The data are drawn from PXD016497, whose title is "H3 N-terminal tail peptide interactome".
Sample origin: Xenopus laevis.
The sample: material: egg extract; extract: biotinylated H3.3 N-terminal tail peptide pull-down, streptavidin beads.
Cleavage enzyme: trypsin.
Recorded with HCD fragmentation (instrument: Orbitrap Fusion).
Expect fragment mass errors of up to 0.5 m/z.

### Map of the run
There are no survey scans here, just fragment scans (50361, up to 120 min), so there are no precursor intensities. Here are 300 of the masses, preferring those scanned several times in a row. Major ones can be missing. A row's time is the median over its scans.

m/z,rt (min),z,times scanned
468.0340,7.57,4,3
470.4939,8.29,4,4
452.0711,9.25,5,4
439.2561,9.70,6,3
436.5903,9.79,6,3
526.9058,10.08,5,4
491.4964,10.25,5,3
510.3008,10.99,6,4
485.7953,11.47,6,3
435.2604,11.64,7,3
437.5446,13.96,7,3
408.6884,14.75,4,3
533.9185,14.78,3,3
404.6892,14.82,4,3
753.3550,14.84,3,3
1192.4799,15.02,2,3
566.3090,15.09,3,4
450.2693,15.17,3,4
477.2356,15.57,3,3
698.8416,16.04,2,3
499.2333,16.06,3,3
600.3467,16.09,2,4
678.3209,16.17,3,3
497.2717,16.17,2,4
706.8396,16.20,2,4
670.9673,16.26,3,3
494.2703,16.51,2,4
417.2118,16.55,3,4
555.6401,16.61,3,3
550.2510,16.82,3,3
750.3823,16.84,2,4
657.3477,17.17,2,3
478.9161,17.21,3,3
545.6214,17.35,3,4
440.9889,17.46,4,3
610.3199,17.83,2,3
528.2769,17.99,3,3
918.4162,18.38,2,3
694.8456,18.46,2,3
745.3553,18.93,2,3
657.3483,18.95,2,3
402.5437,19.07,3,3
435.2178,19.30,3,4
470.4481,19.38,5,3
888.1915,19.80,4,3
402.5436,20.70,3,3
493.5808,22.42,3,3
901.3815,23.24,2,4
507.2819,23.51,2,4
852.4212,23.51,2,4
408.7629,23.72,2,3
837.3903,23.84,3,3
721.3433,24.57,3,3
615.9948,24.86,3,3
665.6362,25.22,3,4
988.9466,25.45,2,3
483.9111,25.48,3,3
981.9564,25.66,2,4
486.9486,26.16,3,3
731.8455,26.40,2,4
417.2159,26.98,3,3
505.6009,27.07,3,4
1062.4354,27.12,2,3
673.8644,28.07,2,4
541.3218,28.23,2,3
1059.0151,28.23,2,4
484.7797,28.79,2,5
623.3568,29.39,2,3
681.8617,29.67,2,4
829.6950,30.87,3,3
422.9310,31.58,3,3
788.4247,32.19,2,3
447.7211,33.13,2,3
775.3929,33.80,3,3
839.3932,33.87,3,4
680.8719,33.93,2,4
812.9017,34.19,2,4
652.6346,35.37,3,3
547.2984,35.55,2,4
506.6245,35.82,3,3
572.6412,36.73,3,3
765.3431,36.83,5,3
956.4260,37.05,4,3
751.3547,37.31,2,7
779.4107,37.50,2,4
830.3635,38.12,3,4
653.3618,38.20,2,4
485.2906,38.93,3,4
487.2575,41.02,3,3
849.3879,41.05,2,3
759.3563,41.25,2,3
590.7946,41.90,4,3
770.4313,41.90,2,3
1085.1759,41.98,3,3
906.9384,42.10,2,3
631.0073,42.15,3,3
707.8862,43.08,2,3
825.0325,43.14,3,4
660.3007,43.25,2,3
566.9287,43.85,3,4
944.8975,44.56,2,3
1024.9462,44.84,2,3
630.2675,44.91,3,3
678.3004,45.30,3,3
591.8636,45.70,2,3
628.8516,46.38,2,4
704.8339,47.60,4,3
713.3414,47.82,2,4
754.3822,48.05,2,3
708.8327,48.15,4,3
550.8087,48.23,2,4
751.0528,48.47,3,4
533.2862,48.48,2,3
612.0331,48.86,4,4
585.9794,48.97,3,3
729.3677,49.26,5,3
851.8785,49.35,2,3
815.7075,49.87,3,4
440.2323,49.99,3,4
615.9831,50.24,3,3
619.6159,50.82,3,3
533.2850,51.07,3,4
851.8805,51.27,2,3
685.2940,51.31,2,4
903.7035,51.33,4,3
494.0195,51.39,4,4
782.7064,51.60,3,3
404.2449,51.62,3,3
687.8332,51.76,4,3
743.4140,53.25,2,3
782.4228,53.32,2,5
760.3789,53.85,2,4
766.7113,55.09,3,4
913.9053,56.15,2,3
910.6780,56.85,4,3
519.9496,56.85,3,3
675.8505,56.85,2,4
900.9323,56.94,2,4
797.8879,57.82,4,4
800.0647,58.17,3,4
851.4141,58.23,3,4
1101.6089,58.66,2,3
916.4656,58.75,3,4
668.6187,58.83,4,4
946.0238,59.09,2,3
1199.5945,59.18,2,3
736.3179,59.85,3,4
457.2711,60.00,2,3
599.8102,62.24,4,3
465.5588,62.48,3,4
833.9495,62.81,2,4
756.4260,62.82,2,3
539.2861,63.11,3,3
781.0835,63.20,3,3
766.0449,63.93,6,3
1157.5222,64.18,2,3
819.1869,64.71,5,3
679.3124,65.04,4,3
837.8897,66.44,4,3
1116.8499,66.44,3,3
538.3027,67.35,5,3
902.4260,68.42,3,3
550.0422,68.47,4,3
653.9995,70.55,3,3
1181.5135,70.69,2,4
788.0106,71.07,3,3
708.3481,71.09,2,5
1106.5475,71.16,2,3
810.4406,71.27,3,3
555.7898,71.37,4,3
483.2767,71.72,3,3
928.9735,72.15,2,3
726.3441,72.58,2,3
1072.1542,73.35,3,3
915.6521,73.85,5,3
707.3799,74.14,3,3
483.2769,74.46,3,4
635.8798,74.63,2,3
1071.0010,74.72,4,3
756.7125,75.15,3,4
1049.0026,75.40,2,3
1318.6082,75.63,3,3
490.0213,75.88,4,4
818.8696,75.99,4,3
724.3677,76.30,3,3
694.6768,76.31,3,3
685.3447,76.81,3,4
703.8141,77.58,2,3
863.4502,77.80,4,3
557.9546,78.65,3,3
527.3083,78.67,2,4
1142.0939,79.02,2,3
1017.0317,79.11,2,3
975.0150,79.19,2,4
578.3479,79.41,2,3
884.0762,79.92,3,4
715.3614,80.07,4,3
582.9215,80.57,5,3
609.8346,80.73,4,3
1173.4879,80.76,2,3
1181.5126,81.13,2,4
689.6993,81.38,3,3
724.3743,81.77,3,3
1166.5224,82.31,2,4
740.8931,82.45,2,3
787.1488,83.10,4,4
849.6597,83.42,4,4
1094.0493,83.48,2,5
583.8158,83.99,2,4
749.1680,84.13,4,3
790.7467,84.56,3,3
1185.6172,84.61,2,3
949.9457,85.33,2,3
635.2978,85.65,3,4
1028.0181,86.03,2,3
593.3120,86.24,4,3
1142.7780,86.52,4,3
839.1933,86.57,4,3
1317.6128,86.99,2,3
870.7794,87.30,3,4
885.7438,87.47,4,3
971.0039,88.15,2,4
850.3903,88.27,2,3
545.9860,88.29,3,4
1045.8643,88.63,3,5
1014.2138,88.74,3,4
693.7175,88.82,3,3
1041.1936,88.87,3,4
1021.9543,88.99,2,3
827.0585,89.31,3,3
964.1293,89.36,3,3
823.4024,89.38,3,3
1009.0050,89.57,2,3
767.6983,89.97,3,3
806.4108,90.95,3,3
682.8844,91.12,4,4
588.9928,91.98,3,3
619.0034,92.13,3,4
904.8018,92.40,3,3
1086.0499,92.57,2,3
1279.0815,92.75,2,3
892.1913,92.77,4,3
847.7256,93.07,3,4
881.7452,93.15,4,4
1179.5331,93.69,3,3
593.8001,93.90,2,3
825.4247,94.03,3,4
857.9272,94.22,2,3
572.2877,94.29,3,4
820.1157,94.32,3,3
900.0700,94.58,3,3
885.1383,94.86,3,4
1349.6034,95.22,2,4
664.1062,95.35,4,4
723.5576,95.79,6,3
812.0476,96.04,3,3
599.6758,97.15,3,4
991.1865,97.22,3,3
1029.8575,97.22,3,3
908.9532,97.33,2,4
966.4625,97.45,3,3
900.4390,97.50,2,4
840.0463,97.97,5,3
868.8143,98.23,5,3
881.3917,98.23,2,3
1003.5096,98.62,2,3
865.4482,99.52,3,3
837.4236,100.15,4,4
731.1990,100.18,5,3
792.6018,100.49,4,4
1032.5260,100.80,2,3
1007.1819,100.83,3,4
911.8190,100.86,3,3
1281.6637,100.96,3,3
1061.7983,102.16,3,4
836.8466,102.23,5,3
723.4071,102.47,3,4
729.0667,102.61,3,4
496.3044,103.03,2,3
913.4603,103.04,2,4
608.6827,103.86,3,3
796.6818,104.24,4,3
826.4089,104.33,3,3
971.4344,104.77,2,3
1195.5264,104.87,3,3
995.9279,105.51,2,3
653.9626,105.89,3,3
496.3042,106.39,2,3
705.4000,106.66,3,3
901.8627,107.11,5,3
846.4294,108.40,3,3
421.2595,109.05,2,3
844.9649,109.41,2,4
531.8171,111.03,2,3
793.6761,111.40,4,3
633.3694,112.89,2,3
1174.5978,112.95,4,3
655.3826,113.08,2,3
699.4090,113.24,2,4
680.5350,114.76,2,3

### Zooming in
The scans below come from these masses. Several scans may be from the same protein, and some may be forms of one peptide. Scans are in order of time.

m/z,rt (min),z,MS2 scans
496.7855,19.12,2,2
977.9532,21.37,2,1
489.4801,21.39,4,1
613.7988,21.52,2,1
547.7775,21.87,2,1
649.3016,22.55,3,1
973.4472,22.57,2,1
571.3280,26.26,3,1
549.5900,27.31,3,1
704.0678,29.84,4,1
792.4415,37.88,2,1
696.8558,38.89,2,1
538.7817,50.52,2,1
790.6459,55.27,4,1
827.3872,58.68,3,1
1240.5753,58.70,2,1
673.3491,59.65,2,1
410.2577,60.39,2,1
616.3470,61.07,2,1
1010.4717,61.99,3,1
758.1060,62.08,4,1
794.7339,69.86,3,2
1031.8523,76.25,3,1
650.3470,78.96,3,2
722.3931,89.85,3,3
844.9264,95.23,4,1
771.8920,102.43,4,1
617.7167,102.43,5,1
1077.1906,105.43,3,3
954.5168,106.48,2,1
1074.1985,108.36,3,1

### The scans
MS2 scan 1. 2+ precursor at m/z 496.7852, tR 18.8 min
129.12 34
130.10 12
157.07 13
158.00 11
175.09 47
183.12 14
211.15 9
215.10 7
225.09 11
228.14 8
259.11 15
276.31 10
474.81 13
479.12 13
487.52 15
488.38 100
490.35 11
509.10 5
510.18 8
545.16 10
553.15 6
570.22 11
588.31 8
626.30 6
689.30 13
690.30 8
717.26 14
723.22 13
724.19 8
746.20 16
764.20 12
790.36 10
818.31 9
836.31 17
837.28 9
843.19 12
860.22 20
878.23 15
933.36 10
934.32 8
Ion assignments:
m/z 175.09: y_1
m/z 510.18: y_4
m/z 723.22: y_6
m/z 836.31: y_7
m/z 570.22: b_5
m/z 717.26: b_6
m/z 818.31: b_7
m/z 157.07: y_1-18
m/z 259.11: y_2-17
m/z 553.15: b_5-17
m/z 129.12: a_1
m/z 689.30: a_6
m/z 790.36: a_7
m/z 487.52: precursor-18^2
m/z 837.28: y_7 iso1
First choice: RINVSFTR
Estimated confidence: high, 99%

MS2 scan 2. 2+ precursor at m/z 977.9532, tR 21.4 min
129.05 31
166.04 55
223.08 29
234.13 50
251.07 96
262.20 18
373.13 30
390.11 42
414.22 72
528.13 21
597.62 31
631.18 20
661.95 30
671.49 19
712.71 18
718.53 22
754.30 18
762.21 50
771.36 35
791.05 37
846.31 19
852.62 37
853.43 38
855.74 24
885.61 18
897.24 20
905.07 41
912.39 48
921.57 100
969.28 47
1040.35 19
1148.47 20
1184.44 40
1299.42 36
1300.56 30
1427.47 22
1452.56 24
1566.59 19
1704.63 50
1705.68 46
Ion assignments:
m/z 262.20: y_2
m/z 390.11: y_3
m/z 631.18: y_5
m/z 762.21: y_6
m/z 1040.35: y_8
m/z 1184.44: y_10
m/z 1299.42: y_11
m/z 1427.47: y_12
m/z 1704.63: y_14
m/z 852.62: y_14^2
m/z 921.57: y_15^2
m/z 251.07: b_2
m/z 414.22: b_3
m/z 528.13: b_4
m/z 1452.56: b_12
m/z 905.07: b_15^2
m/z 129.05: y_1-18
m/z 373.13: y_3-17
m/z 754.30: b_6-17
m/z 897.24: b_8-18
m/z 223.08: a_2
m/z 771.36: b_6 or y_13^2
m/z 969.28: precursor-18^2
m/z 1300.56: y_11 iso1
m/z 1705.68: y_14 iso1
First choice: IHYNKDGSYDMQIQDK
Estimated confidence: high, 99%

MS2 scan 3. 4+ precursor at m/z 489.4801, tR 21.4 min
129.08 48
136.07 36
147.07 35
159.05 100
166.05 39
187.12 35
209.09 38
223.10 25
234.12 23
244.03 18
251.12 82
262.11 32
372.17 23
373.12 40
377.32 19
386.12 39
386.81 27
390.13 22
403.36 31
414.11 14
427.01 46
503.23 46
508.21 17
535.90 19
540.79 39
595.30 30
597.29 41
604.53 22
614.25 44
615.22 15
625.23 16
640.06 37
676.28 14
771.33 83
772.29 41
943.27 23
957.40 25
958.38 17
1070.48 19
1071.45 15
The same neutral mass as scan 2, at another charge and at about the same time. Shared peaks include that scan's b_2, b_3, y_2 and y_3.
Ion assignments:
m/z 147.07: y_1
m/z 262.11: y_2
m/z 390.13: y_3
m/z 503.23: y_4
m/z 251.12: b_2
m/z 414.11: b_3
m/z 597.29: b_10^2
m/z 129.08: y_1-18
m/z 244.03: y_2-18
m/z 372.17: y_3-18
m/z 373.12: y_3-17
m/z 234.12: b_2-17
m/z 377.32: b_6-18^2
m/z 223.10: a_2
m/z 386.12: a_3 or b_6^2
m/z 771.33: b_6 or y_13^2
m/z 136.07: immonium Y
First choice: IHYNKDGSYDMQIQDK
Estimated confidence: high, 99%

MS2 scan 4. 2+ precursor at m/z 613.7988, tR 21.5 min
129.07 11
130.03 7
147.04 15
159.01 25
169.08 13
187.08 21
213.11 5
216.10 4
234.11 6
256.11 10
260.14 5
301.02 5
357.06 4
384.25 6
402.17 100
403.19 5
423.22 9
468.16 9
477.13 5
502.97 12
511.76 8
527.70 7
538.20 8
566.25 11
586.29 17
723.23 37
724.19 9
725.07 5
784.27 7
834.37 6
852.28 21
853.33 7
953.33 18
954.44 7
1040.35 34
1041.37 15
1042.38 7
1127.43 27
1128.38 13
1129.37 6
Ion assignments:
m/z 147.04: y_1
m/z 260.14: y_2
m/z 423.22: y_3
m/z 538.20: y_4
m/z 723.23: y_6
m/z 852.28: y_7
m/z 953.33: y_8
m/z 477.13: y_8^2
m/z 1040.35: y_9
m/z 1127.43: y_10
m/z 187.08: b_2
m/z 129.07: y_1-18
m/z 834.37: y_7-18
m/z 468.16: y_8-18^2
m/z 511.76: y_9-18^2
m/z 169.08: b_2-18
m/z 256.11: b_3-18
m/z 357.06: b_4-18
m/z 159.01: a_2
m/z 724.19: y_6 iso1
m/z 853.33: y_7 iso1
m/z 954.44: y_8 iso1
m/z 1041.37: y_9 iso1
m/z 1128.38: y_10 iso1
First choice: VSSTEGQDYLK
Estimated confidence: high, 99%

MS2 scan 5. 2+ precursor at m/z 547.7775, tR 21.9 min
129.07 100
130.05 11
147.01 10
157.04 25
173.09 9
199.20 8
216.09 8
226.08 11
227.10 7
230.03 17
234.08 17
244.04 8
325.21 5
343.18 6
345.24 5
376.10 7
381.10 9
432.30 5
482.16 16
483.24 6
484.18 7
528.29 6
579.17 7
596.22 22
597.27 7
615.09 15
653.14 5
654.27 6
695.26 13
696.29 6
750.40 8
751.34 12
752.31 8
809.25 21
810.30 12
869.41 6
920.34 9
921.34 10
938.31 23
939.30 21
Ion assignments:
m/z 147.01: y_1
m/z 234.08: y_2
m/z 381.10: y_3
m/z 482.16: y_4
m/z 596.22: y_5
m/z 695.26: y_6
m/z 809.25: y_7
m/z 938.31: y_8
m/z 157.04: b_2
m/z 216.09: y_2-18
m/z 579.17: y_5-17
m/z 921.34: y_8-17
m/z 129.07: a_2
m/z 920.34: y_8-18 or a_9
m/z 483.24: y_4 iso1
m/z 597.27: y_5 iso1
m/z 810.30: y_7 iso1
First choice: GVENVNTFSK
Estimated confidence: high, 99%

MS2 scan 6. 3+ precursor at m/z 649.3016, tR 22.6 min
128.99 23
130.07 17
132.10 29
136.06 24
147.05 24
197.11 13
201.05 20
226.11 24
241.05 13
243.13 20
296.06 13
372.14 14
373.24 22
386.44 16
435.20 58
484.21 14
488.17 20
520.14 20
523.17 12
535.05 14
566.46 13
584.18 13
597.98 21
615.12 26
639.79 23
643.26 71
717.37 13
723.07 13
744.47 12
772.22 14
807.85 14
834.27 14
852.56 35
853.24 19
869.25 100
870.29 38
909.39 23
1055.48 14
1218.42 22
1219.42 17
Ion assignments:
m/z 147.05: y_1
m/z 520.14: y_5
m/z 772.22: y_7
m/z 869.25: y_8
m/z 435.20: y_8^2
m/z 1055.48: y_10
m/z 1218.42: y_11
m/z 723.07: y_13^2
m/z 852.56: y_15^2
m/z 243.13: b_2
m/z 372.14: b_3
m/z 615.12: b_5
m/z 807.85: b_14^2
m/z 128.99: y_1-18
m/z 643.26: precursor-18^3
m/z 136.06: immonium Y
m/z 870.29: y_8 iso1
m/z 1219.42: y_11 iso1
First choice: NQEENIYSVPHDSTQGK
Estimated confidence: high, 99%

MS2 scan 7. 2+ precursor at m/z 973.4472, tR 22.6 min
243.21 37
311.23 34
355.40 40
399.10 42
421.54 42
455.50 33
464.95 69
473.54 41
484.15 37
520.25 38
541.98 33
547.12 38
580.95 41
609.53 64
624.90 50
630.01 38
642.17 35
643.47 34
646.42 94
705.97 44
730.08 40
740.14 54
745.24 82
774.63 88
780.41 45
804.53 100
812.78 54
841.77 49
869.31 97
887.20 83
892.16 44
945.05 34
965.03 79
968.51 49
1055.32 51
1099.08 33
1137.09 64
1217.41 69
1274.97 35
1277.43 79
Same neutral mass as scan 6, at another charge and at about the same time. Recurring here: that scan's b_2, y_5, y_8 and y_10.
Ion assignments:
m/z 520.25: y_5
m/z 869.31: y_8
m/z 968.51: y_9
m/z 1055.32: y_10
m/z 243.21: b_2
First choice: NQEENIYSVPHDSTQGK
Estimated confidence: fairly high, 90%

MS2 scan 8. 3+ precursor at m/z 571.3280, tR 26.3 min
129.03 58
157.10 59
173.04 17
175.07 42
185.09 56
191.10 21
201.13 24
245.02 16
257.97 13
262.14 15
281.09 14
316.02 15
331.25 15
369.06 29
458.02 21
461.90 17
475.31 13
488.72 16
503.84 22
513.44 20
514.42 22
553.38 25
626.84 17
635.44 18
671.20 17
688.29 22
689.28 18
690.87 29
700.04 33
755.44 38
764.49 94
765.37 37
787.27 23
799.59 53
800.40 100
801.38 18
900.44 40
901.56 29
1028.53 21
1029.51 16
Ion assignments:
m/z 688.29: y_5
m/z 787.27: y_6
m/z 900.44: y_7
m/z 1028.53: y_8
m/z 635.44: y_10^2
m/z 700.04: y_11^2
m/z 764.49: y_12^2
m/z 800.40: y_13^2
m/z 185.09: b_2
m/z 129.03: y_1-18
m/z 671.20: y_5-17
m/z 690.87: y_11-18^2
m/z 755.44: y_12-18^2
m/z 157.10: a_2
m/z 626.84: y_10-17^2 or y_10-18^2
m/z 901.56: y_7 iso1
m/z 1029.51: y_8 iso1
First choice: LAEEQLKIVEQQRK
Estimated confidence: high, 99%

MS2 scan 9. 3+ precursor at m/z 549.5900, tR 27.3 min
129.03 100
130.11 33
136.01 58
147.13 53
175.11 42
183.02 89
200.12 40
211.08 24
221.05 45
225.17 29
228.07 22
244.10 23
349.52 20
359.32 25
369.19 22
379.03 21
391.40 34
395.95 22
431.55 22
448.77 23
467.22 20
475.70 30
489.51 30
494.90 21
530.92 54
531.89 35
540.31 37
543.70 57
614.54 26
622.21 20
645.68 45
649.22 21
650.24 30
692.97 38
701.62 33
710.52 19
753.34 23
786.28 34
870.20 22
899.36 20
Ion assignments:
m/z 147.13: y_1
m/z 431.55: y_7^2
m/z 710.52: y_12^2
m/z 228.07: b_2
m/z 786.28: b_7
m/z 475.70: b_8^2
m/z 614.54: b_10^2
m/z 129.03: y_1-18
m/z 200.12: a_2
m/z 211.08: b_2-17 or y_4^2
m/z 543.70: precursor-18^3
m/z 136.01: immonium Y
First choice: ARAMLDQYM[+31.9898]DVSSK
Estimated confidence: fairly high, 85%
Next best: something unlisted - very low, 15%

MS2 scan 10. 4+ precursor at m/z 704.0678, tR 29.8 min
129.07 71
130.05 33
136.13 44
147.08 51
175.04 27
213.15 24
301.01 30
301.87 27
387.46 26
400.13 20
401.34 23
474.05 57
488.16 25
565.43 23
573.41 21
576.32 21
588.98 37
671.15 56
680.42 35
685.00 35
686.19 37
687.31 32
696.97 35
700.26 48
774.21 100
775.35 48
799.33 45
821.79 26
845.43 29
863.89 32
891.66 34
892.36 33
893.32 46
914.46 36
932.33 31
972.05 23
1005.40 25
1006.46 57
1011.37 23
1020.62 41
Ion assignments:
m/z 147.08: y_1
m/z 488.16: y_4
m/z 845.43: y_8
m/z 932.33: y_9
m/z 588.98: y_11^2
m/z 799.33: y_14^2
m/z 863.89: y_15^2
m/z 576.32: y_15^3
m/z 914.46: y_16^2
m/z 972.05: y_17^2
m/z 1020.62: y_18^2
m/z 175.04: b_2
m/z 774.21: b_6
m/z 387.46: b_6^2
m/z 129.07: y_1-18
m/z 1011.37: y_18-18^2
m/z 136.13: immonium Y
m/z 775.35: b_6 iso1
First choice: SSERWQPDTEEEYEDSSGNVVNKK
Estimated confidence: high, 99%

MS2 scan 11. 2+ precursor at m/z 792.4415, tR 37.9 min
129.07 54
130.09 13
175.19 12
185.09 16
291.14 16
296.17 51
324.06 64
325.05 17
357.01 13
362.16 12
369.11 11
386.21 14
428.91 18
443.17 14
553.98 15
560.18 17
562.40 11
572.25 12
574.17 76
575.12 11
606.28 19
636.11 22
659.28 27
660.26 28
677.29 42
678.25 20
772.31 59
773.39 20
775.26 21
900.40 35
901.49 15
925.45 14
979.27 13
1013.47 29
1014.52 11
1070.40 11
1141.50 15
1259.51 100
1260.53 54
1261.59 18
Relative to scan 8, this peptide measures about 128.09 Da lighter. Shared peaks include that scan's b_2. Shifted by that mass: that scan's y_5 to 560.18 (y_4 here), y_6 to 659.28 (y_5 here), y_7 to 772.31 (y_6 here), y_8 to 900.40 (y_7 here).
Ion assignments:
m/z 175.19: y_1
m/z 560.18: y_4
m/z 659.28: y_5
m/z 772.31: y_6
m/z 900.40: y_7
m/z 1013.47: y_8
m/z 1141.50: y_9
m/z 185.09: b_2
m/z 443.17: b_4
m/z 925.45: b_8
m/z 562.40: y_9-18^2
m/z 296.17: b_3-18
m/z 773.39: y_6 iso1
m/z 901.49: y_7 iso1
m/z 1014.52: y_8 iso1
First choice: LAEEQLKIVEQQR
Estimated confidence: high, 99%

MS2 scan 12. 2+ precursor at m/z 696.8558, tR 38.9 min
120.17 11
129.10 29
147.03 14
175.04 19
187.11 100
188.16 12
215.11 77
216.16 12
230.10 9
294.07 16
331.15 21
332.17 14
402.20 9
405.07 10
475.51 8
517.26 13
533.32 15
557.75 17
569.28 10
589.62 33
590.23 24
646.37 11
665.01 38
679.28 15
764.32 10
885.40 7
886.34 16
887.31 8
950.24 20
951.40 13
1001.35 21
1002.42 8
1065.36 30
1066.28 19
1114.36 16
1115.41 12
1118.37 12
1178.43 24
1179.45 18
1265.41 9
Ion assignments:
m/z 147.03: y_1
m/z 294.07: y_2
m/z 764.32: y_6
m/z 950.24: y_8
m/z 1065.36: y_9
m/z 533.32: y_9^2
m/z 1178.43: y_10
m/z 589.62: y_10^2
m/z 646.37: y_11^2
m/z 215.11: b_2
m/z 129.10: y_1-18
m/z 405.07: y_3-18
m/z 187.11: a_2
m/z 951.40: y_8 iso1
m/z 1066.28: y_9 iso1
m/z 1179.45: y_10 iso1
First choice: TLLDGENKVEM[+15.9949]K
Estimated confidence: high, 99%

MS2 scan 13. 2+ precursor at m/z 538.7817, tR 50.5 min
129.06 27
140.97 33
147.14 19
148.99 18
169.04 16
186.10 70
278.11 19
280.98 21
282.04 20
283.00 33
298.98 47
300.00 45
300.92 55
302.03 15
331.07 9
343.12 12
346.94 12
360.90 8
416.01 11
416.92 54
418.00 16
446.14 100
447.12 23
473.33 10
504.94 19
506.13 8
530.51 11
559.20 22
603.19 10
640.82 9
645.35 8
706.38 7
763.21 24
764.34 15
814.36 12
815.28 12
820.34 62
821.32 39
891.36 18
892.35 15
Ion assignments:
m/z 147.14: y_1
m/z 278.11: y_2
m/z 446.14: y_4
m/z 559.20: y_5
m/z 706.38: y_6
m/z 763.21: y_7
m/z 820.34: y_8
m/z 891.36: y_9
m/z 186.10: b_3
m/z 129.06: y_1-18
m/z 331.07: y_3-18
m/z 343.12: a_6
m/z 603.19: a_8
m/z 447.12: y_4 iso1
m/z 764.34: y_7 iso1
m/z 821.32: y_8 iso1
First choice: GGAAGGFLPAMK
Estimated confidence: high, 99%

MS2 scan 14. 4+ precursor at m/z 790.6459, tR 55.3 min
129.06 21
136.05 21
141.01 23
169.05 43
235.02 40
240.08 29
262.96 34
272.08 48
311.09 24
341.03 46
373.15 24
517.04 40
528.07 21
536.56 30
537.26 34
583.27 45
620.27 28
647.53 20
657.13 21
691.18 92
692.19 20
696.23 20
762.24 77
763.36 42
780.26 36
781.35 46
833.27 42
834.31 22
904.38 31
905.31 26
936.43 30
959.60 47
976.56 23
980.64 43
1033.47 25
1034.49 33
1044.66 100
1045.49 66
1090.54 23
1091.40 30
Ion assignments:
m/z 620.27: y_5
m/z 311.09: y_5^2
m/z 691.18: y_6
m/z 762.24: y_7
m/z 833.27: y_8
m/z 904.38: y_9
m/z 780.26: b_7
m/z 781.35: b_14^2
m/z 1044.66: b_19^2
m/z 129.06: y_1-18
m/z 373.15: y_3-17
m/z 240.08: a_3
m/z 692.19: y_6 iso1
m/z 763.36: y_7 iso1
m/z 834.31: y_8 iso1
First choice: AVPHVEFPQDIQAKPETAEPAAAAATENEK
Estimated confidence: fairly high, 90%

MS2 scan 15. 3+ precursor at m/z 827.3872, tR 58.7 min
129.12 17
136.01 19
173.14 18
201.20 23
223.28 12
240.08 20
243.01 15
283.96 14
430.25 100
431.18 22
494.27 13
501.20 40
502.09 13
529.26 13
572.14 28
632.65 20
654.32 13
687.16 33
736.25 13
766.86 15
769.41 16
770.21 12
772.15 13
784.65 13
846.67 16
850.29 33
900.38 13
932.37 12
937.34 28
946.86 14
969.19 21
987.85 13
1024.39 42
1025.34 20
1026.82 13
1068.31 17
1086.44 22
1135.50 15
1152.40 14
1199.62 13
Ion assignments:
m/z 430.25: y_4
m/z 501.20: y_5
m/z 572.14: y_6
m/z 687.16: y_7
m/z 850.29: y_8
m/z 937.34: y_9
m/z 1024.39: y_10
m/z 1152.40: y_11
m/z 201.20: b_2
m/z 900.38: b_10
m/z 494.27: b_11^2
m/z 1086.44: b_12
m/z 1199.62: b_13
m/z 129.12: y_1-18
m/z 1135.50: y_11-17
m/z 240.08: b_3-18
m/z 529.26: b_6-18
m/z 173.14: a_2 or b_4^2
m/z 772.15: b_8 or b_16^2
m/z 136.01: immonium Y
m/z 431.18: y_4 iso1
m/z 502.09: y_5 iso1
m/z 1025.34: y_10 iso1
First choice: SLGSDSPQGASVLEQSSYDAAPEGK
Estimated confidence: high, 99%

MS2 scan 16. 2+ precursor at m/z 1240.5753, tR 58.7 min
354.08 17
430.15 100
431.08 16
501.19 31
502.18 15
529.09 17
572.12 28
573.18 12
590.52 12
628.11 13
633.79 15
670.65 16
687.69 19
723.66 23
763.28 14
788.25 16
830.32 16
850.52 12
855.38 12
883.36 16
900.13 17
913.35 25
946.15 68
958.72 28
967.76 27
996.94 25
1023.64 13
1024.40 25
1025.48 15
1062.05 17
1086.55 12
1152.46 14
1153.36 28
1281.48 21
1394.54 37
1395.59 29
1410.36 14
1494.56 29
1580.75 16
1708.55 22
The same neutral mass as scan 15, at another charge and at about the same time. Recurring here: scan 15's b_10, b_12, y_4, y_5, y_6, y_8, y_10 and y_11.
Ion assignments:
m/z 430.15: y_4
m/z 501.19: y_5
m/z 572.12: y_6
m/z 850.52: y_8
m/z 1024.40: y_10
m/z 1152.46: y_11
m/z 1281.48: y_12
m/z 1394.54: y_13
m/z 1580.75: y_15
m/z 1708.55: y_17
m/z 967.76: y_19^2
m/z 900.13: b_10
m/z 1086.55: b_12
m/z 529.09: b_6-18
m/z 883.36: b_10-17
m/z 431.08: y_4 iso1
m/z 573.18: y_6 iso1
m/z 1025.48: y_10 iso1
m/z 1395.59: y_13 iso1
First choice: SLGSDSPQGASVLEQSSYDAAPEGK
Estimated confidence: high, 99%

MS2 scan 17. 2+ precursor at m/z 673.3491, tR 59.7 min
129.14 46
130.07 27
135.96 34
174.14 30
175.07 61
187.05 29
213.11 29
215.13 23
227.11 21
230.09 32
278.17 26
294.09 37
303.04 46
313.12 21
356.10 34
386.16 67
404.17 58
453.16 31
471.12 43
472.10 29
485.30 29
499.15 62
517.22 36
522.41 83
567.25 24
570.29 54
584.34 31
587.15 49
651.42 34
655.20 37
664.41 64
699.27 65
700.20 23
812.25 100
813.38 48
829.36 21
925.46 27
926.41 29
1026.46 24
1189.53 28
Ion assignments:
m/z 175.07: y_1
m/z 829.36: y_6
m/z 522.41: y_8^2
m/z 174.14: b_1
m/z 303.04: b_2
m/z 404.17: b_3
m/z 517.22: b_4
m/z 313.12: y_2-18
m/z 570.29: y_4-17
m/z 925.46: y_7-17
m/z 1026.46: y_8-17
m/z 386.16: b_3-18
m/z 499.15: b_4-18
m/z 587.15: y_9^2 or y_4
m/z 664.41: precursor-18^2
First choice: [+42.0106]-METILEQQRR
Estimated confidence: fairly high, 95%

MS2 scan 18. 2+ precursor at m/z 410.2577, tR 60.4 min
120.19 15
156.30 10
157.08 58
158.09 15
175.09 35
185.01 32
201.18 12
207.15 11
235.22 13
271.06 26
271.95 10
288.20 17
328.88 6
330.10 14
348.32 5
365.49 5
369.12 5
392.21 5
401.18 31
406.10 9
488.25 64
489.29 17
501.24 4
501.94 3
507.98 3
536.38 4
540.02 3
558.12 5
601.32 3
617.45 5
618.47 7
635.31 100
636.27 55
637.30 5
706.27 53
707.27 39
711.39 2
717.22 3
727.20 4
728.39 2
Ion assignments:
m/z 175.09: y_1
m/z 288.20: y_2
m/z 488.25: y_4
m/z 635.31: y_5
m/z 706.27: y_6
m/z 185.01: b_2
m/z 271.06: y_2-17
m/z 157.08: a_2
m/z 120.19: immonium F
m/z 489.29: y_4 iso1
m/z 636.27: y_5 iso1
First choice: LAFSIIR
Estimated confidence: high, 99%

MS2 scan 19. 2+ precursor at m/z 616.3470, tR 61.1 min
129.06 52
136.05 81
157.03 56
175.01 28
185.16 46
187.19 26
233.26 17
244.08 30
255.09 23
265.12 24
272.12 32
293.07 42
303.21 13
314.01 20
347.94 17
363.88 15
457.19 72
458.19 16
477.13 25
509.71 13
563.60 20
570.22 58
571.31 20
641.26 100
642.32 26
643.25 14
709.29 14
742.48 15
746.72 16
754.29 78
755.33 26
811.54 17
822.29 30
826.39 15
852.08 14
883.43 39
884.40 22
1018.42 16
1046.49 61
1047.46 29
Ion assignments:
m/z 175.01: y_1
m/z 272.12: y_2
m/z 457.19: y_4
m/z 570.22: y_5
m/z 641.26: y_6
m/z 754.29: y_7
m/z 883.43: y_8
m/z 1046.49: y_9
m/z 185.16: b_2
m/z 477.13: b_4
m/z 255.09: y_2-17
m/z 157.03: a_2 or y_1-18
m/z 136.05: immonium Y
m/z 458.19: y_4 iso1
m/z 571.31: y_5 iso1
m/z 642.32: y_6 iso1
m/z 755.33: y_7 iso1
m/z 884.40: y_8 iso1
m/z 1047.46: y_9 iso1
First choice: AIYELAIGQPR selected as M+1
Estimated confidence: high, 99%

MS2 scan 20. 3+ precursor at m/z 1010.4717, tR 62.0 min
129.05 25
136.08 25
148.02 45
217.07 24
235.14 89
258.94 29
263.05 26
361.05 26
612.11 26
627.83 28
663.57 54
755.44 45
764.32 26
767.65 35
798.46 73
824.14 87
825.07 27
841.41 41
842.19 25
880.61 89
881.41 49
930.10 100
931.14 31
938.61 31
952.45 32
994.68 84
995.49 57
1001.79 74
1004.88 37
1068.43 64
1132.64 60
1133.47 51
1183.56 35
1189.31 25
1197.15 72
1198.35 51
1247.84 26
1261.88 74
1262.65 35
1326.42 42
Ion assignments:
m/z 148.02: y_1
m/z 235.14: y_2
m/z 764.32: y_20^3
m/z 263.05: b_2
m/z 767.65: b_13^2
m/z 824.14: b_14^2
m/z 880.61: b_15^2
m/z 930.10: b_16^2
m/z 994.68: b_17^2
m/z 1068.43: b_18^2
m/z 1132.64: b_19^2
m/z 755.44: b_19^3
m/z 1197.15: b_20^2
m/z 798.46: b_20^3
m/z 1261.88: b_21^2
m/z 1326.42: b_22^2
m/z 217.07: y_2-18
m/z 361.05: y_4-18
m/z 663.57: b_11^2 or b_17^3
m/z 1004.88: precursor-18^3
m/z 136.08: immonium Y
First choice: VYYKEGDQVSRHAILVEFEEEESGSE
Estimated confidence: high, 99%

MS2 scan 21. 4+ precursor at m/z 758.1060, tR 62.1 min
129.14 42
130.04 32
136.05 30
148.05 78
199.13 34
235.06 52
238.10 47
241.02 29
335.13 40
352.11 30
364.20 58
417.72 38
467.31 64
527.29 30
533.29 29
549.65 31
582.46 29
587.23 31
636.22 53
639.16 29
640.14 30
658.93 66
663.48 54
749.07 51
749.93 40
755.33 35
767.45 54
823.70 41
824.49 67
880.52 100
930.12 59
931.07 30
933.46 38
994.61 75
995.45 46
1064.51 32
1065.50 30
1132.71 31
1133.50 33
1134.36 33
Same neutral mass as scan 20, in a different charge state and at about the same time. The peaks in common include that scan's b_13^2, b_15^2, b_16^2, b_17^2, b_19^2, y_1 and y_2.
Ion assignments:
m/z 148.05: y_1
m/z 235.06: y_2
m/z 767.45: b_13^2
m/z 880.52: b_15^2
m/z 930.12: b_16^2
m/z 994.61: b_17^2
m/z 1132.71: b_19^2
m/z 1064.51: b_9-18
m/z 663.48: b_11^2 or b_17^3
m/z 136.05: immonium Y
First choice: VYYKEGDQVSRHAILVEFEEEESGSE
Estimated confidence: fairly high, 90%

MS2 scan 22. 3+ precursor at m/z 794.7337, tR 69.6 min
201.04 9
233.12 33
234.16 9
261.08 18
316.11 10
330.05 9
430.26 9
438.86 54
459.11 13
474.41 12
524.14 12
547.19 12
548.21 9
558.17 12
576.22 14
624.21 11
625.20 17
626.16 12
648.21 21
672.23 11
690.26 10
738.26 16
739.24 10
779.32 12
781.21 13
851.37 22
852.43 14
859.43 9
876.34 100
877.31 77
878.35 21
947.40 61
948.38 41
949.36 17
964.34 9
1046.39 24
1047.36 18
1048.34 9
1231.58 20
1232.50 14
Ion assignments:
m/z 547.19: y_5
m/z 648.21: y_6
m/z 779.32: y_7
m/z 876.34: y_8
m/z 438.86: y_8^2
m/z 947.40: y_9
m/z 474.41: y_9^2
m/z 1046.39: y_10
m/z 1231.58: y_13
m/z 261.08: b_2
m/z 576.22: b_5
m/z 851.37: y_18-18^2
m/z 330.05: b_3-18
m/z 459.11: b_4-18
m/z 558.17: b_5-18
m/z 624.21: b_13-18^2
m/z 233.12: a_2
m/z 948.38: y_9 iso1
m/z 1047.36: y_10 iso1
m/z 1232.50: y_13 iso1
First choice: FLSEVSTTGTQGGAVAPMTGTIEK
Estimated confidence: fairly high, 90%

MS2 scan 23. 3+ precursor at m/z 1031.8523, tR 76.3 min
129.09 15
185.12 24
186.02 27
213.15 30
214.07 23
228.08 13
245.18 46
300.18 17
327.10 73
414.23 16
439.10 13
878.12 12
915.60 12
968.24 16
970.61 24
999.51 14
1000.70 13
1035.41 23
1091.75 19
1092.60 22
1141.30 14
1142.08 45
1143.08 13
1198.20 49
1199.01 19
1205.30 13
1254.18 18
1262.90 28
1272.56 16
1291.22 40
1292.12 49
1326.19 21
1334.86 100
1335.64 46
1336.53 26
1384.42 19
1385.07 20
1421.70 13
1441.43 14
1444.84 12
Ion assignments:
m/z 970.61: y_18^2
m/z 1035.41: y_19^2
m/z 1091.75: y_20^2
m/z 1141.30: y_21^2
m/z 1198.20: y_22^2
m/z 1262.90: y_23^2
m/z 1291.22: y_24^2
m/z 1334.86: y_25^2
m/z 1384.42: y_26^2
m/z 1441.43: y_27^2
m/z 213.15: b_2
m/z 327.10: b_3
m/z 129.09: y_1-18
m/z 999.51: b_19-18^2
m/z 185.12: a_2
First choice: VLNVSGELVNEGDVT[-18.0106]YIKCSVNGVM[+15.9949]CKPK
Estimated confidence: very low, 15%
Next best: VLNVSGELVNEGD[-18.0106]VTYIKCSVNGVM[+15.9949]CKPK - very low, 10%; VLNVSGELVNEGDVTYIKCS[-18.0106]VNGVM[+15.9949]CKPK - very low, 10%; something unlisted - medium, 65%
Same sequence; the site is what is uncertain.

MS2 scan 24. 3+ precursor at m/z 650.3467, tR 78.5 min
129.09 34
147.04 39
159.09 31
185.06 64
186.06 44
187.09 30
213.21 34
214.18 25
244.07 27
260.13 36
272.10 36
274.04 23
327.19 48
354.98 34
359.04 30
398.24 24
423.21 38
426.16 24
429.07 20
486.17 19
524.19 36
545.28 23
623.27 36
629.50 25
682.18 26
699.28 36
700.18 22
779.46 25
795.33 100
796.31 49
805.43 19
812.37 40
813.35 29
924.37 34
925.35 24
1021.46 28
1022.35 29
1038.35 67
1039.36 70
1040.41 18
Ion assignments:
m/z 147.04: y_1
m/z 260.13: y_2
m/z 423.21: y_3
m/z 524.19: y_4
m/z 623.27: y_5
m/z 795.33: y_7
m/z 924.37: y_8
m/z 1038.35: y_9
m/z 213.21: b_2
m/z 327.19: b_3
m/z 426.16: b_4
m/z 699.28: b_7
m/z 812.37: b_8
m/z 129.09: y_1-18
m/z 185.06: a_2
m/z 398.24: a_4 or y_7^2
m/z 796.31: y_7 iso1
First choice: VLNVSGELVNEGDVTYIK
Estimated confidence: high, 99%

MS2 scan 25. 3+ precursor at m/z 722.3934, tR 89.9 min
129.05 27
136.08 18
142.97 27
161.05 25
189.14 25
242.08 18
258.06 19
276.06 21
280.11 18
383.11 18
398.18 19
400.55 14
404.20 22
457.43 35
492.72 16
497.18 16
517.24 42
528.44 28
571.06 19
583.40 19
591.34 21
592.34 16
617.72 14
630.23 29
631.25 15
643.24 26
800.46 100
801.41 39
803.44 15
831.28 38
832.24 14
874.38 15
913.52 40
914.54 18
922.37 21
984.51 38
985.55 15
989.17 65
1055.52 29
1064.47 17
Ion assignments:
m/z 276.06: y_2
m/z 404.20: y_3
m/z 517.24: y_4
m/z 630.23: y_5
m/z 800.46: y_7
m/z 913.52: y_8
m/z 457.43: y_8^2
m/z 984.51: y_9
m/z 492.72: y_9^2
m/z 1055.52: y_10
m/z 528.44: y_10^2
m/z 989.17: y_17^2
m/z 189.14: b_2
m/z 571.06: b_5
m/z 831.28: b_7
m/z 591.34: b_10^2
m/z 129.05: y_1-18
m/z 617.72: b_11-18^2
m/z 161.05: a_2
m/z 803.44: a_7
m/z 258.06: a_3 or y_2-18
m/z 631.25: y_5 iso1
m/z 801.41: y_7 iso1
m/z 832.24: b_7 iso1
m/z 914.54: y_8 iso1
m/z 985.55: y_9 iso1
First choice: STPREFLC[+47.9847]QAALGLILKEK
Estimated confidence: fairly high, 90%

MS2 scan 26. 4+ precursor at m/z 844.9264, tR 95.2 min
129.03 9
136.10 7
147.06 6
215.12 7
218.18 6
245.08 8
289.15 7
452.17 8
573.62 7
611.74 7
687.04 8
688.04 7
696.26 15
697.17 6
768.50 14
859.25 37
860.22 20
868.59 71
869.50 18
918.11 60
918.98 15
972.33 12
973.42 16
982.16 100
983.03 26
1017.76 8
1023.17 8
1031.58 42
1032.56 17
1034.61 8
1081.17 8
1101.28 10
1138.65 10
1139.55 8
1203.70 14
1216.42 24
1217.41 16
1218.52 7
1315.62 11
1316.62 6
Ion assignments:
m/z 147.06: y_1
m/z 218.18: y_2
m/z 289.15: y_3
m/z 452.17: y_4
m/z 696.26: y_6
m/z 859.25: y_7
m/z 972.33: y_8
m/z 1101.28: y_9
m/z 1216.42: y_10
m/z 1315.62: y_11
m/z 1017.76: y_28^3
m/z 687.04: b_14^2
m/z 768.50: b_15^2
m/z 868.59: b_17^2
m/z 918.11: b_18^2
m/z 982.16: b_19^2
m/z 1031.58: b_20^2
m/z 1081.17: b_21^2
m/z 1138.65: b_22^2
m/z 129.03: a_1 or y_1-18
m/z 973.42: b_19-17^2 or b_19-18^2
m/z 136.10: immonium Y
m/z 697.17: y_6 iso1
m/z 860.22: y_7 iso1
m/z 1217.41: y_10 iso1
m/z 1316.62: y_11 iso1
First choice: RGLPQLGTLGAGNHYAEVQVVDEIYDEYAAK
Estimated confidence: high, 99%

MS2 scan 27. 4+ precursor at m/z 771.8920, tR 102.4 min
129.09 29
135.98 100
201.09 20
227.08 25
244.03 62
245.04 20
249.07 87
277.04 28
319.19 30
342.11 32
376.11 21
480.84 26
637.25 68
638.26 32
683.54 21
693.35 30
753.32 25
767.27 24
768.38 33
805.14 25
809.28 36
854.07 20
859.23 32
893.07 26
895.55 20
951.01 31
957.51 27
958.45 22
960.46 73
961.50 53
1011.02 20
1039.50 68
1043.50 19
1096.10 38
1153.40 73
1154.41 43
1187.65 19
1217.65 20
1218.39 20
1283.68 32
Ion assignments:
m/z 637.25: y_5
m/z 319.19: y_5^2
m/z 376.11: y_6^2
m/z 960.46: y_8
m/z 480.84: y_8^2
m/z 893.07: y_15^2
m/z 957.51: y_16^2
m/z 1039.50: y_17^2
m/z 1096.10: y_18^2
m/z 1217.65: y_20^2
m/z 277.04: b_2
m/z 249.07: a_2
m/z 693.35: y_12^2 or y_17^3
m/z 753.32: y_13-18^2 or y_13-17^2
m/z 1153.40: y_19^2 or b_9-18
m/z 767.27: precursor-18^4
m/z 135.98: immonium Y
m/z 638.26: y_5 iso1
m/z 961.50: y_8 iso1
First choice: YLDQMEDLYEDFHIAKLPLLPHEVR
Estimated confidence: fairly high, 90%

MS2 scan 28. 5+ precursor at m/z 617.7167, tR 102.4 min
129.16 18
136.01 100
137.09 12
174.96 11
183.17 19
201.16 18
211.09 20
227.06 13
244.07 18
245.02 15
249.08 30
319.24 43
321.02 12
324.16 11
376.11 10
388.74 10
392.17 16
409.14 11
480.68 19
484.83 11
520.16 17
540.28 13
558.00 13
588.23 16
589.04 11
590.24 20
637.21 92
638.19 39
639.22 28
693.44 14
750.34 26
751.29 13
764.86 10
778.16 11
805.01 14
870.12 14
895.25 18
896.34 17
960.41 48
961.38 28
Same neutral mass as scan 27, in a different charge state and at about the same time. The peaks in common include scan 27's y_5, y_5^2, y_8 and y_8^2.
Ion assignments:
m/z 174.96: y_1
m/z 540.28: y_4
m/z 637.21: y_5
m/z 319.24: y_5^2
m/z 750.34: y_6
m/z 960.41: y_8
m/z 480.68: y_8^2
m/z 693.44: y_12^2
m/z 392.17: b_3
m/z 520.16: b_4
m/z 895.25: b_7
m/z 249.08: a_2
m/z 136.01: immonium Y
m/z 638.19: y_5 iso1
m/z 751.29: y_6 iso1
m/z 961.38: y_8 iso1
First choice: YLDQMEDLYEDFHIAKLPLLPHEVR
Estimated confidence: fairly high, 90%

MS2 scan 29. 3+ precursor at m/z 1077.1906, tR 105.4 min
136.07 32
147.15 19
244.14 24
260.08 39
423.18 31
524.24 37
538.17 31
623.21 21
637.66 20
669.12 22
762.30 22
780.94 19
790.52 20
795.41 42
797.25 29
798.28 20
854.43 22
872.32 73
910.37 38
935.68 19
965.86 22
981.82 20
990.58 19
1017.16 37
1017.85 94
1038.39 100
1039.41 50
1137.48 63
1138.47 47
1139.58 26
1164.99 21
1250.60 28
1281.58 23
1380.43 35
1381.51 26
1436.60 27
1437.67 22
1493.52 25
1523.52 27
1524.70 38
Compared with scan 24, this peptide measures about 1280.53 Da heavier. The peaks in common include that scan's y_1, y_4, y_5 and y_7. Moved by the same mass: that scan's b_2 to 1493.52 (b_13 here).
Ion assignments:
m/z 147.15: y_1
m/z 524.24: y_4
m/z 623.21: y_5
m/z 795.41: y_7
m/z 1137.48: y_10
m/z 1250.60: y_11
m/z 1436.60: y_13
m/z 1523.52: y_14
m/z 762.30: y_14^2
m/z 538.17: b_5
m/z 669.12: b_6
m/z 797.25: b_7
m/z 910.37: b_8
m/z 1380.43: b_12
m/z 1493.52: b_13
m/z 990.58: b_18^2
m/z 965.86: y_18-18^2
m/z 260.08: y_2 or b_3
m/z 423.18: y_3 or b_4
m/z 981.82: b_18-18^2 or b_18-17^2
m/z 1038.39: y_9 or b_9
m/z 1281.58: b_11 or y_23^2
m/z 136.07: immonium Y
m/z 1138.47: y_10 iso1
m/z 1381.51: b_12 iso1
m/z 1437.67: y_13 iso1
First choice: DGSYDMQIQDKVLNVSGELVNEGDVTYIK
Estimated confidence: high, 99%

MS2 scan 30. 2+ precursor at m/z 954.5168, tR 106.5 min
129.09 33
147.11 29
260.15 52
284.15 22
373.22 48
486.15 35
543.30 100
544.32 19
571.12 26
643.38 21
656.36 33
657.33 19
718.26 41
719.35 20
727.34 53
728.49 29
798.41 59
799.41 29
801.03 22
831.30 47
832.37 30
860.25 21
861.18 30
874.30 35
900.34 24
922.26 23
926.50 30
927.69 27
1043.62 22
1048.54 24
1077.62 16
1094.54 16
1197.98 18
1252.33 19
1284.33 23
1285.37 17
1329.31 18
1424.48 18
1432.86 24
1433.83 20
Against scan 25, this peptide measures about 257.14 Da lighter. Recurring here: scan 25's b_5 and b_7. Moved by the same mass: scan 25's y_3 to 147.11 (y_1 here), y_4 to 260.15 (y_2 here), y_5 to 373.22 (y_3 here), y_7 to 543.30 (y_5 here), y_8 to 656.36 (y_6 here).
Ion assignments:
m/z 147.11: y_1
m/z 260.15: y_2
m/z 373.22: y_3
m/z 486.15: y_4
m/z 543.30: y_5
m/z 656.36: y_6
m/z 727.34: y_7
m/z 798.41: y_8
m/z 926.50: y_9
m/z 1077.62: y_10
m/z 860.25: y_15^2
m/z 571.12: b_5
m/z 718.26: b_6
m/z 831.30: b_7
m/z 1252.33: b_11
m/z 129.09: y_1-18
m/z 544.32: y_5 iso1
m/z 719.35: b_6 iso1
m/z 728.49: y_7 iso1
m/z 799.41: y_8 iso1
m/z 832.37: b_7 iso1
First choice: STPREFLC[+47.9847]QAALGLILK
Estimated confidence: fairly high, 90%

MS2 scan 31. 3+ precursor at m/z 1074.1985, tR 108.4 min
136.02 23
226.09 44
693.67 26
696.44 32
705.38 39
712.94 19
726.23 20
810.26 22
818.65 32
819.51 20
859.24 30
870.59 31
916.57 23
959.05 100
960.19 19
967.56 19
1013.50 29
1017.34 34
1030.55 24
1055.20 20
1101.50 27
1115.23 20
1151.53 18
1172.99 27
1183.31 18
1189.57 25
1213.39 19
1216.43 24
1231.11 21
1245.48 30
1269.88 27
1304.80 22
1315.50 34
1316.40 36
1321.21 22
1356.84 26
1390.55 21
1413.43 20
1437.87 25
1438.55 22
Compared with scan 26, the neutral mass is about 156.10 Da lighter. Recurring here: scan 26's y_6, y_7, y_9, y_10, y_11 and y_28^3.
Ion assignments:
m/z 696.44: y_6
m/z 859.24: y_7
m/z 1101.50: y_9
m/z 1216.43: y_10
m/z 1315.50: y_11
m/z 1356.84: y_25^2
m/z 1413.43: y_26^2
m/z 1017.34: y_28^3
m/z 1055.20: y_29^3
m/z 726.23: b_15^2
m/z 1172.99: b_23-17^2 or b_23-18^2
m/z 136.02: immonium Y
First choice: GLPQLGTLGAGNHYAEVQVVDEIYDEYAAK
Estimated confidence: fairly high, 90%

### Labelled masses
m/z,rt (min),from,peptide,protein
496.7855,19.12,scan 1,RINVSFTR,mccc1.S
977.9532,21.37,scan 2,IHYNKDGSYDMQIQDK,mccc1.S
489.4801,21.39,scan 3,IHYNKDGSYDMQIQDK,mccc1.S
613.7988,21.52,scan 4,VSSTEGQDYLK,rtcb.S
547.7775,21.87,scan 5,GVENVNTFSK,get3
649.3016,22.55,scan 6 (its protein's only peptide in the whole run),NQEENIYSVPHDSTQGK,arhgap35 (rests on one peptide)
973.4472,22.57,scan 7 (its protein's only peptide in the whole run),NQEENIYSVPHDSTQGK,arhgap35 (rests on one peptide)
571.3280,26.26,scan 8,LAEEQLKIVEQQRK,a variant or close relative of arglu1
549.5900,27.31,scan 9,ARAMLDQYM[+31.9898]DVSSK,sf3a3.S
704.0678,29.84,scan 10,SSERWQPDTEEEYEDSSGNVVNKK,sf3a3.S
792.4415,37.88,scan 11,LAEEQLKIVEQQR,a variant or close relative of arglu1
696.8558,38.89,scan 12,TLLDGENKVEM[+15.9949]K,mccc1.S
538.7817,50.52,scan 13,GGAAGGFLPAMK,rtcb.S
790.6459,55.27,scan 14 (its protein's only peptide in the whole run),AVPHVEFPQDIQAKPETAEPAAAAATENEK,Microtubule-associated protein (A0A974HEU8) (rests on one peptide)
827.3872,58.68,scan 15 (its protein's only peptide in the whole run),SLGSDSPQGASVLEQSSYDAAPEGK,foxi2-a (rests on one peptide)
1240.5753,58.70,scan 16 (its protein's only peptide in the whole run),SLGSDSPQGASVLEQSSYDAAPEGK,foxi2-a (rests on one peptide)
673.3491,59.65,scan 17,[+42.0106]-METILEQQRR,sf3a3.S
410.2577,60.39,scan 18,LAFSIIR,sgta.S
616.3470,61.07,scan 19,AIYELAIGQPR selected as M+1,crnkl1.S
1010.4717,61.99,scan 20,VYYKEGDQVSRHAILVEFEEEESGSE,mccc1.S
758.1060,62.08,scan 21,VYYKEGDQVSRHAILVEFEEEESGSE,mccc1.S
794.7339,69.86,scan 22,FLSEVSTTGTQGGAVAPMTGTIEK,mccc1.S
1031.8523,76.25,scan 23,VLNVSGELVNEGDVT[-18.0106]YIKCSVNGVM[+15.9949]CKPK (only a guess),"mccc1.S, if the peptide is right"
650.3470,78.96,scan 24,VLNVSGELVNEGDVTYIK,mccc1.S
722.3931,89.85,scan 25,STPREFLC[+47.9847]QAALGLILKEK,mccc1.S
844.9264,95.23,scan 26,RGLPQLGTLGAGNHYAEVQVVDEIYDEYAAK,a variant or close relative of rtcb.S
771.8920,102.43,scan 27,YLDQMEDLYEDFHIAKLPLLPHEVR,get3
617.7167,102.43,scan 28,YLDQMEDLYEDFHIAKLPLLPHEVR,get3
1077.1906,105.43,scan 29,DGSYDMQIQDKVLNVSGELVNEGDVTYIK,mccc1.S
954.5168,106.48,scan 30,STPREFLC[+47.9847]QAALGLILK,mccc1.S
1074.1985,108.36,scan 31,GLPQLGTLGAGNHYAEVQVVDEIYDEYAAK,a variant or close relative of rtcb.S

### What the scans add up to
- Scans 1, 2, 3, 12, 20, 21, 22, 24, 25, 29 and 30: 9 peptides of Methylcrotonoyl-CoA carboxylase subunit alpha, mitochondrial (mccc1.S, Q6GMB7). These scans cover residues 496-514, 538-545, 548-593, 630-653 and 691-716 of its 716 residues. Scan 23 may belong here too.
- Scans 4, 13, 26 and 31: 4 peptides of RNA-splicing ligase RtcB homolog (rtcb.S, A0A1L8GQR4) or of its close relatives.
- Scans 5, 27 and 28: 2 peptides of ATPase GET3 (get3, Q6GNQ1). These scans cover residues 296-330 of its 342 residues.
- Scans 8 and 11: 2 peptides of Arginine and glutamate-rich protein 1 (arglu1, Q4KLS8) or of its close relatives.
- Scans 9, 10 and 17: 3 peptides of LOC495359 protein (sf3a3.S, Q5U561). These scans cover residues 1-10, 43-56 and 467-490 of its 501 residues.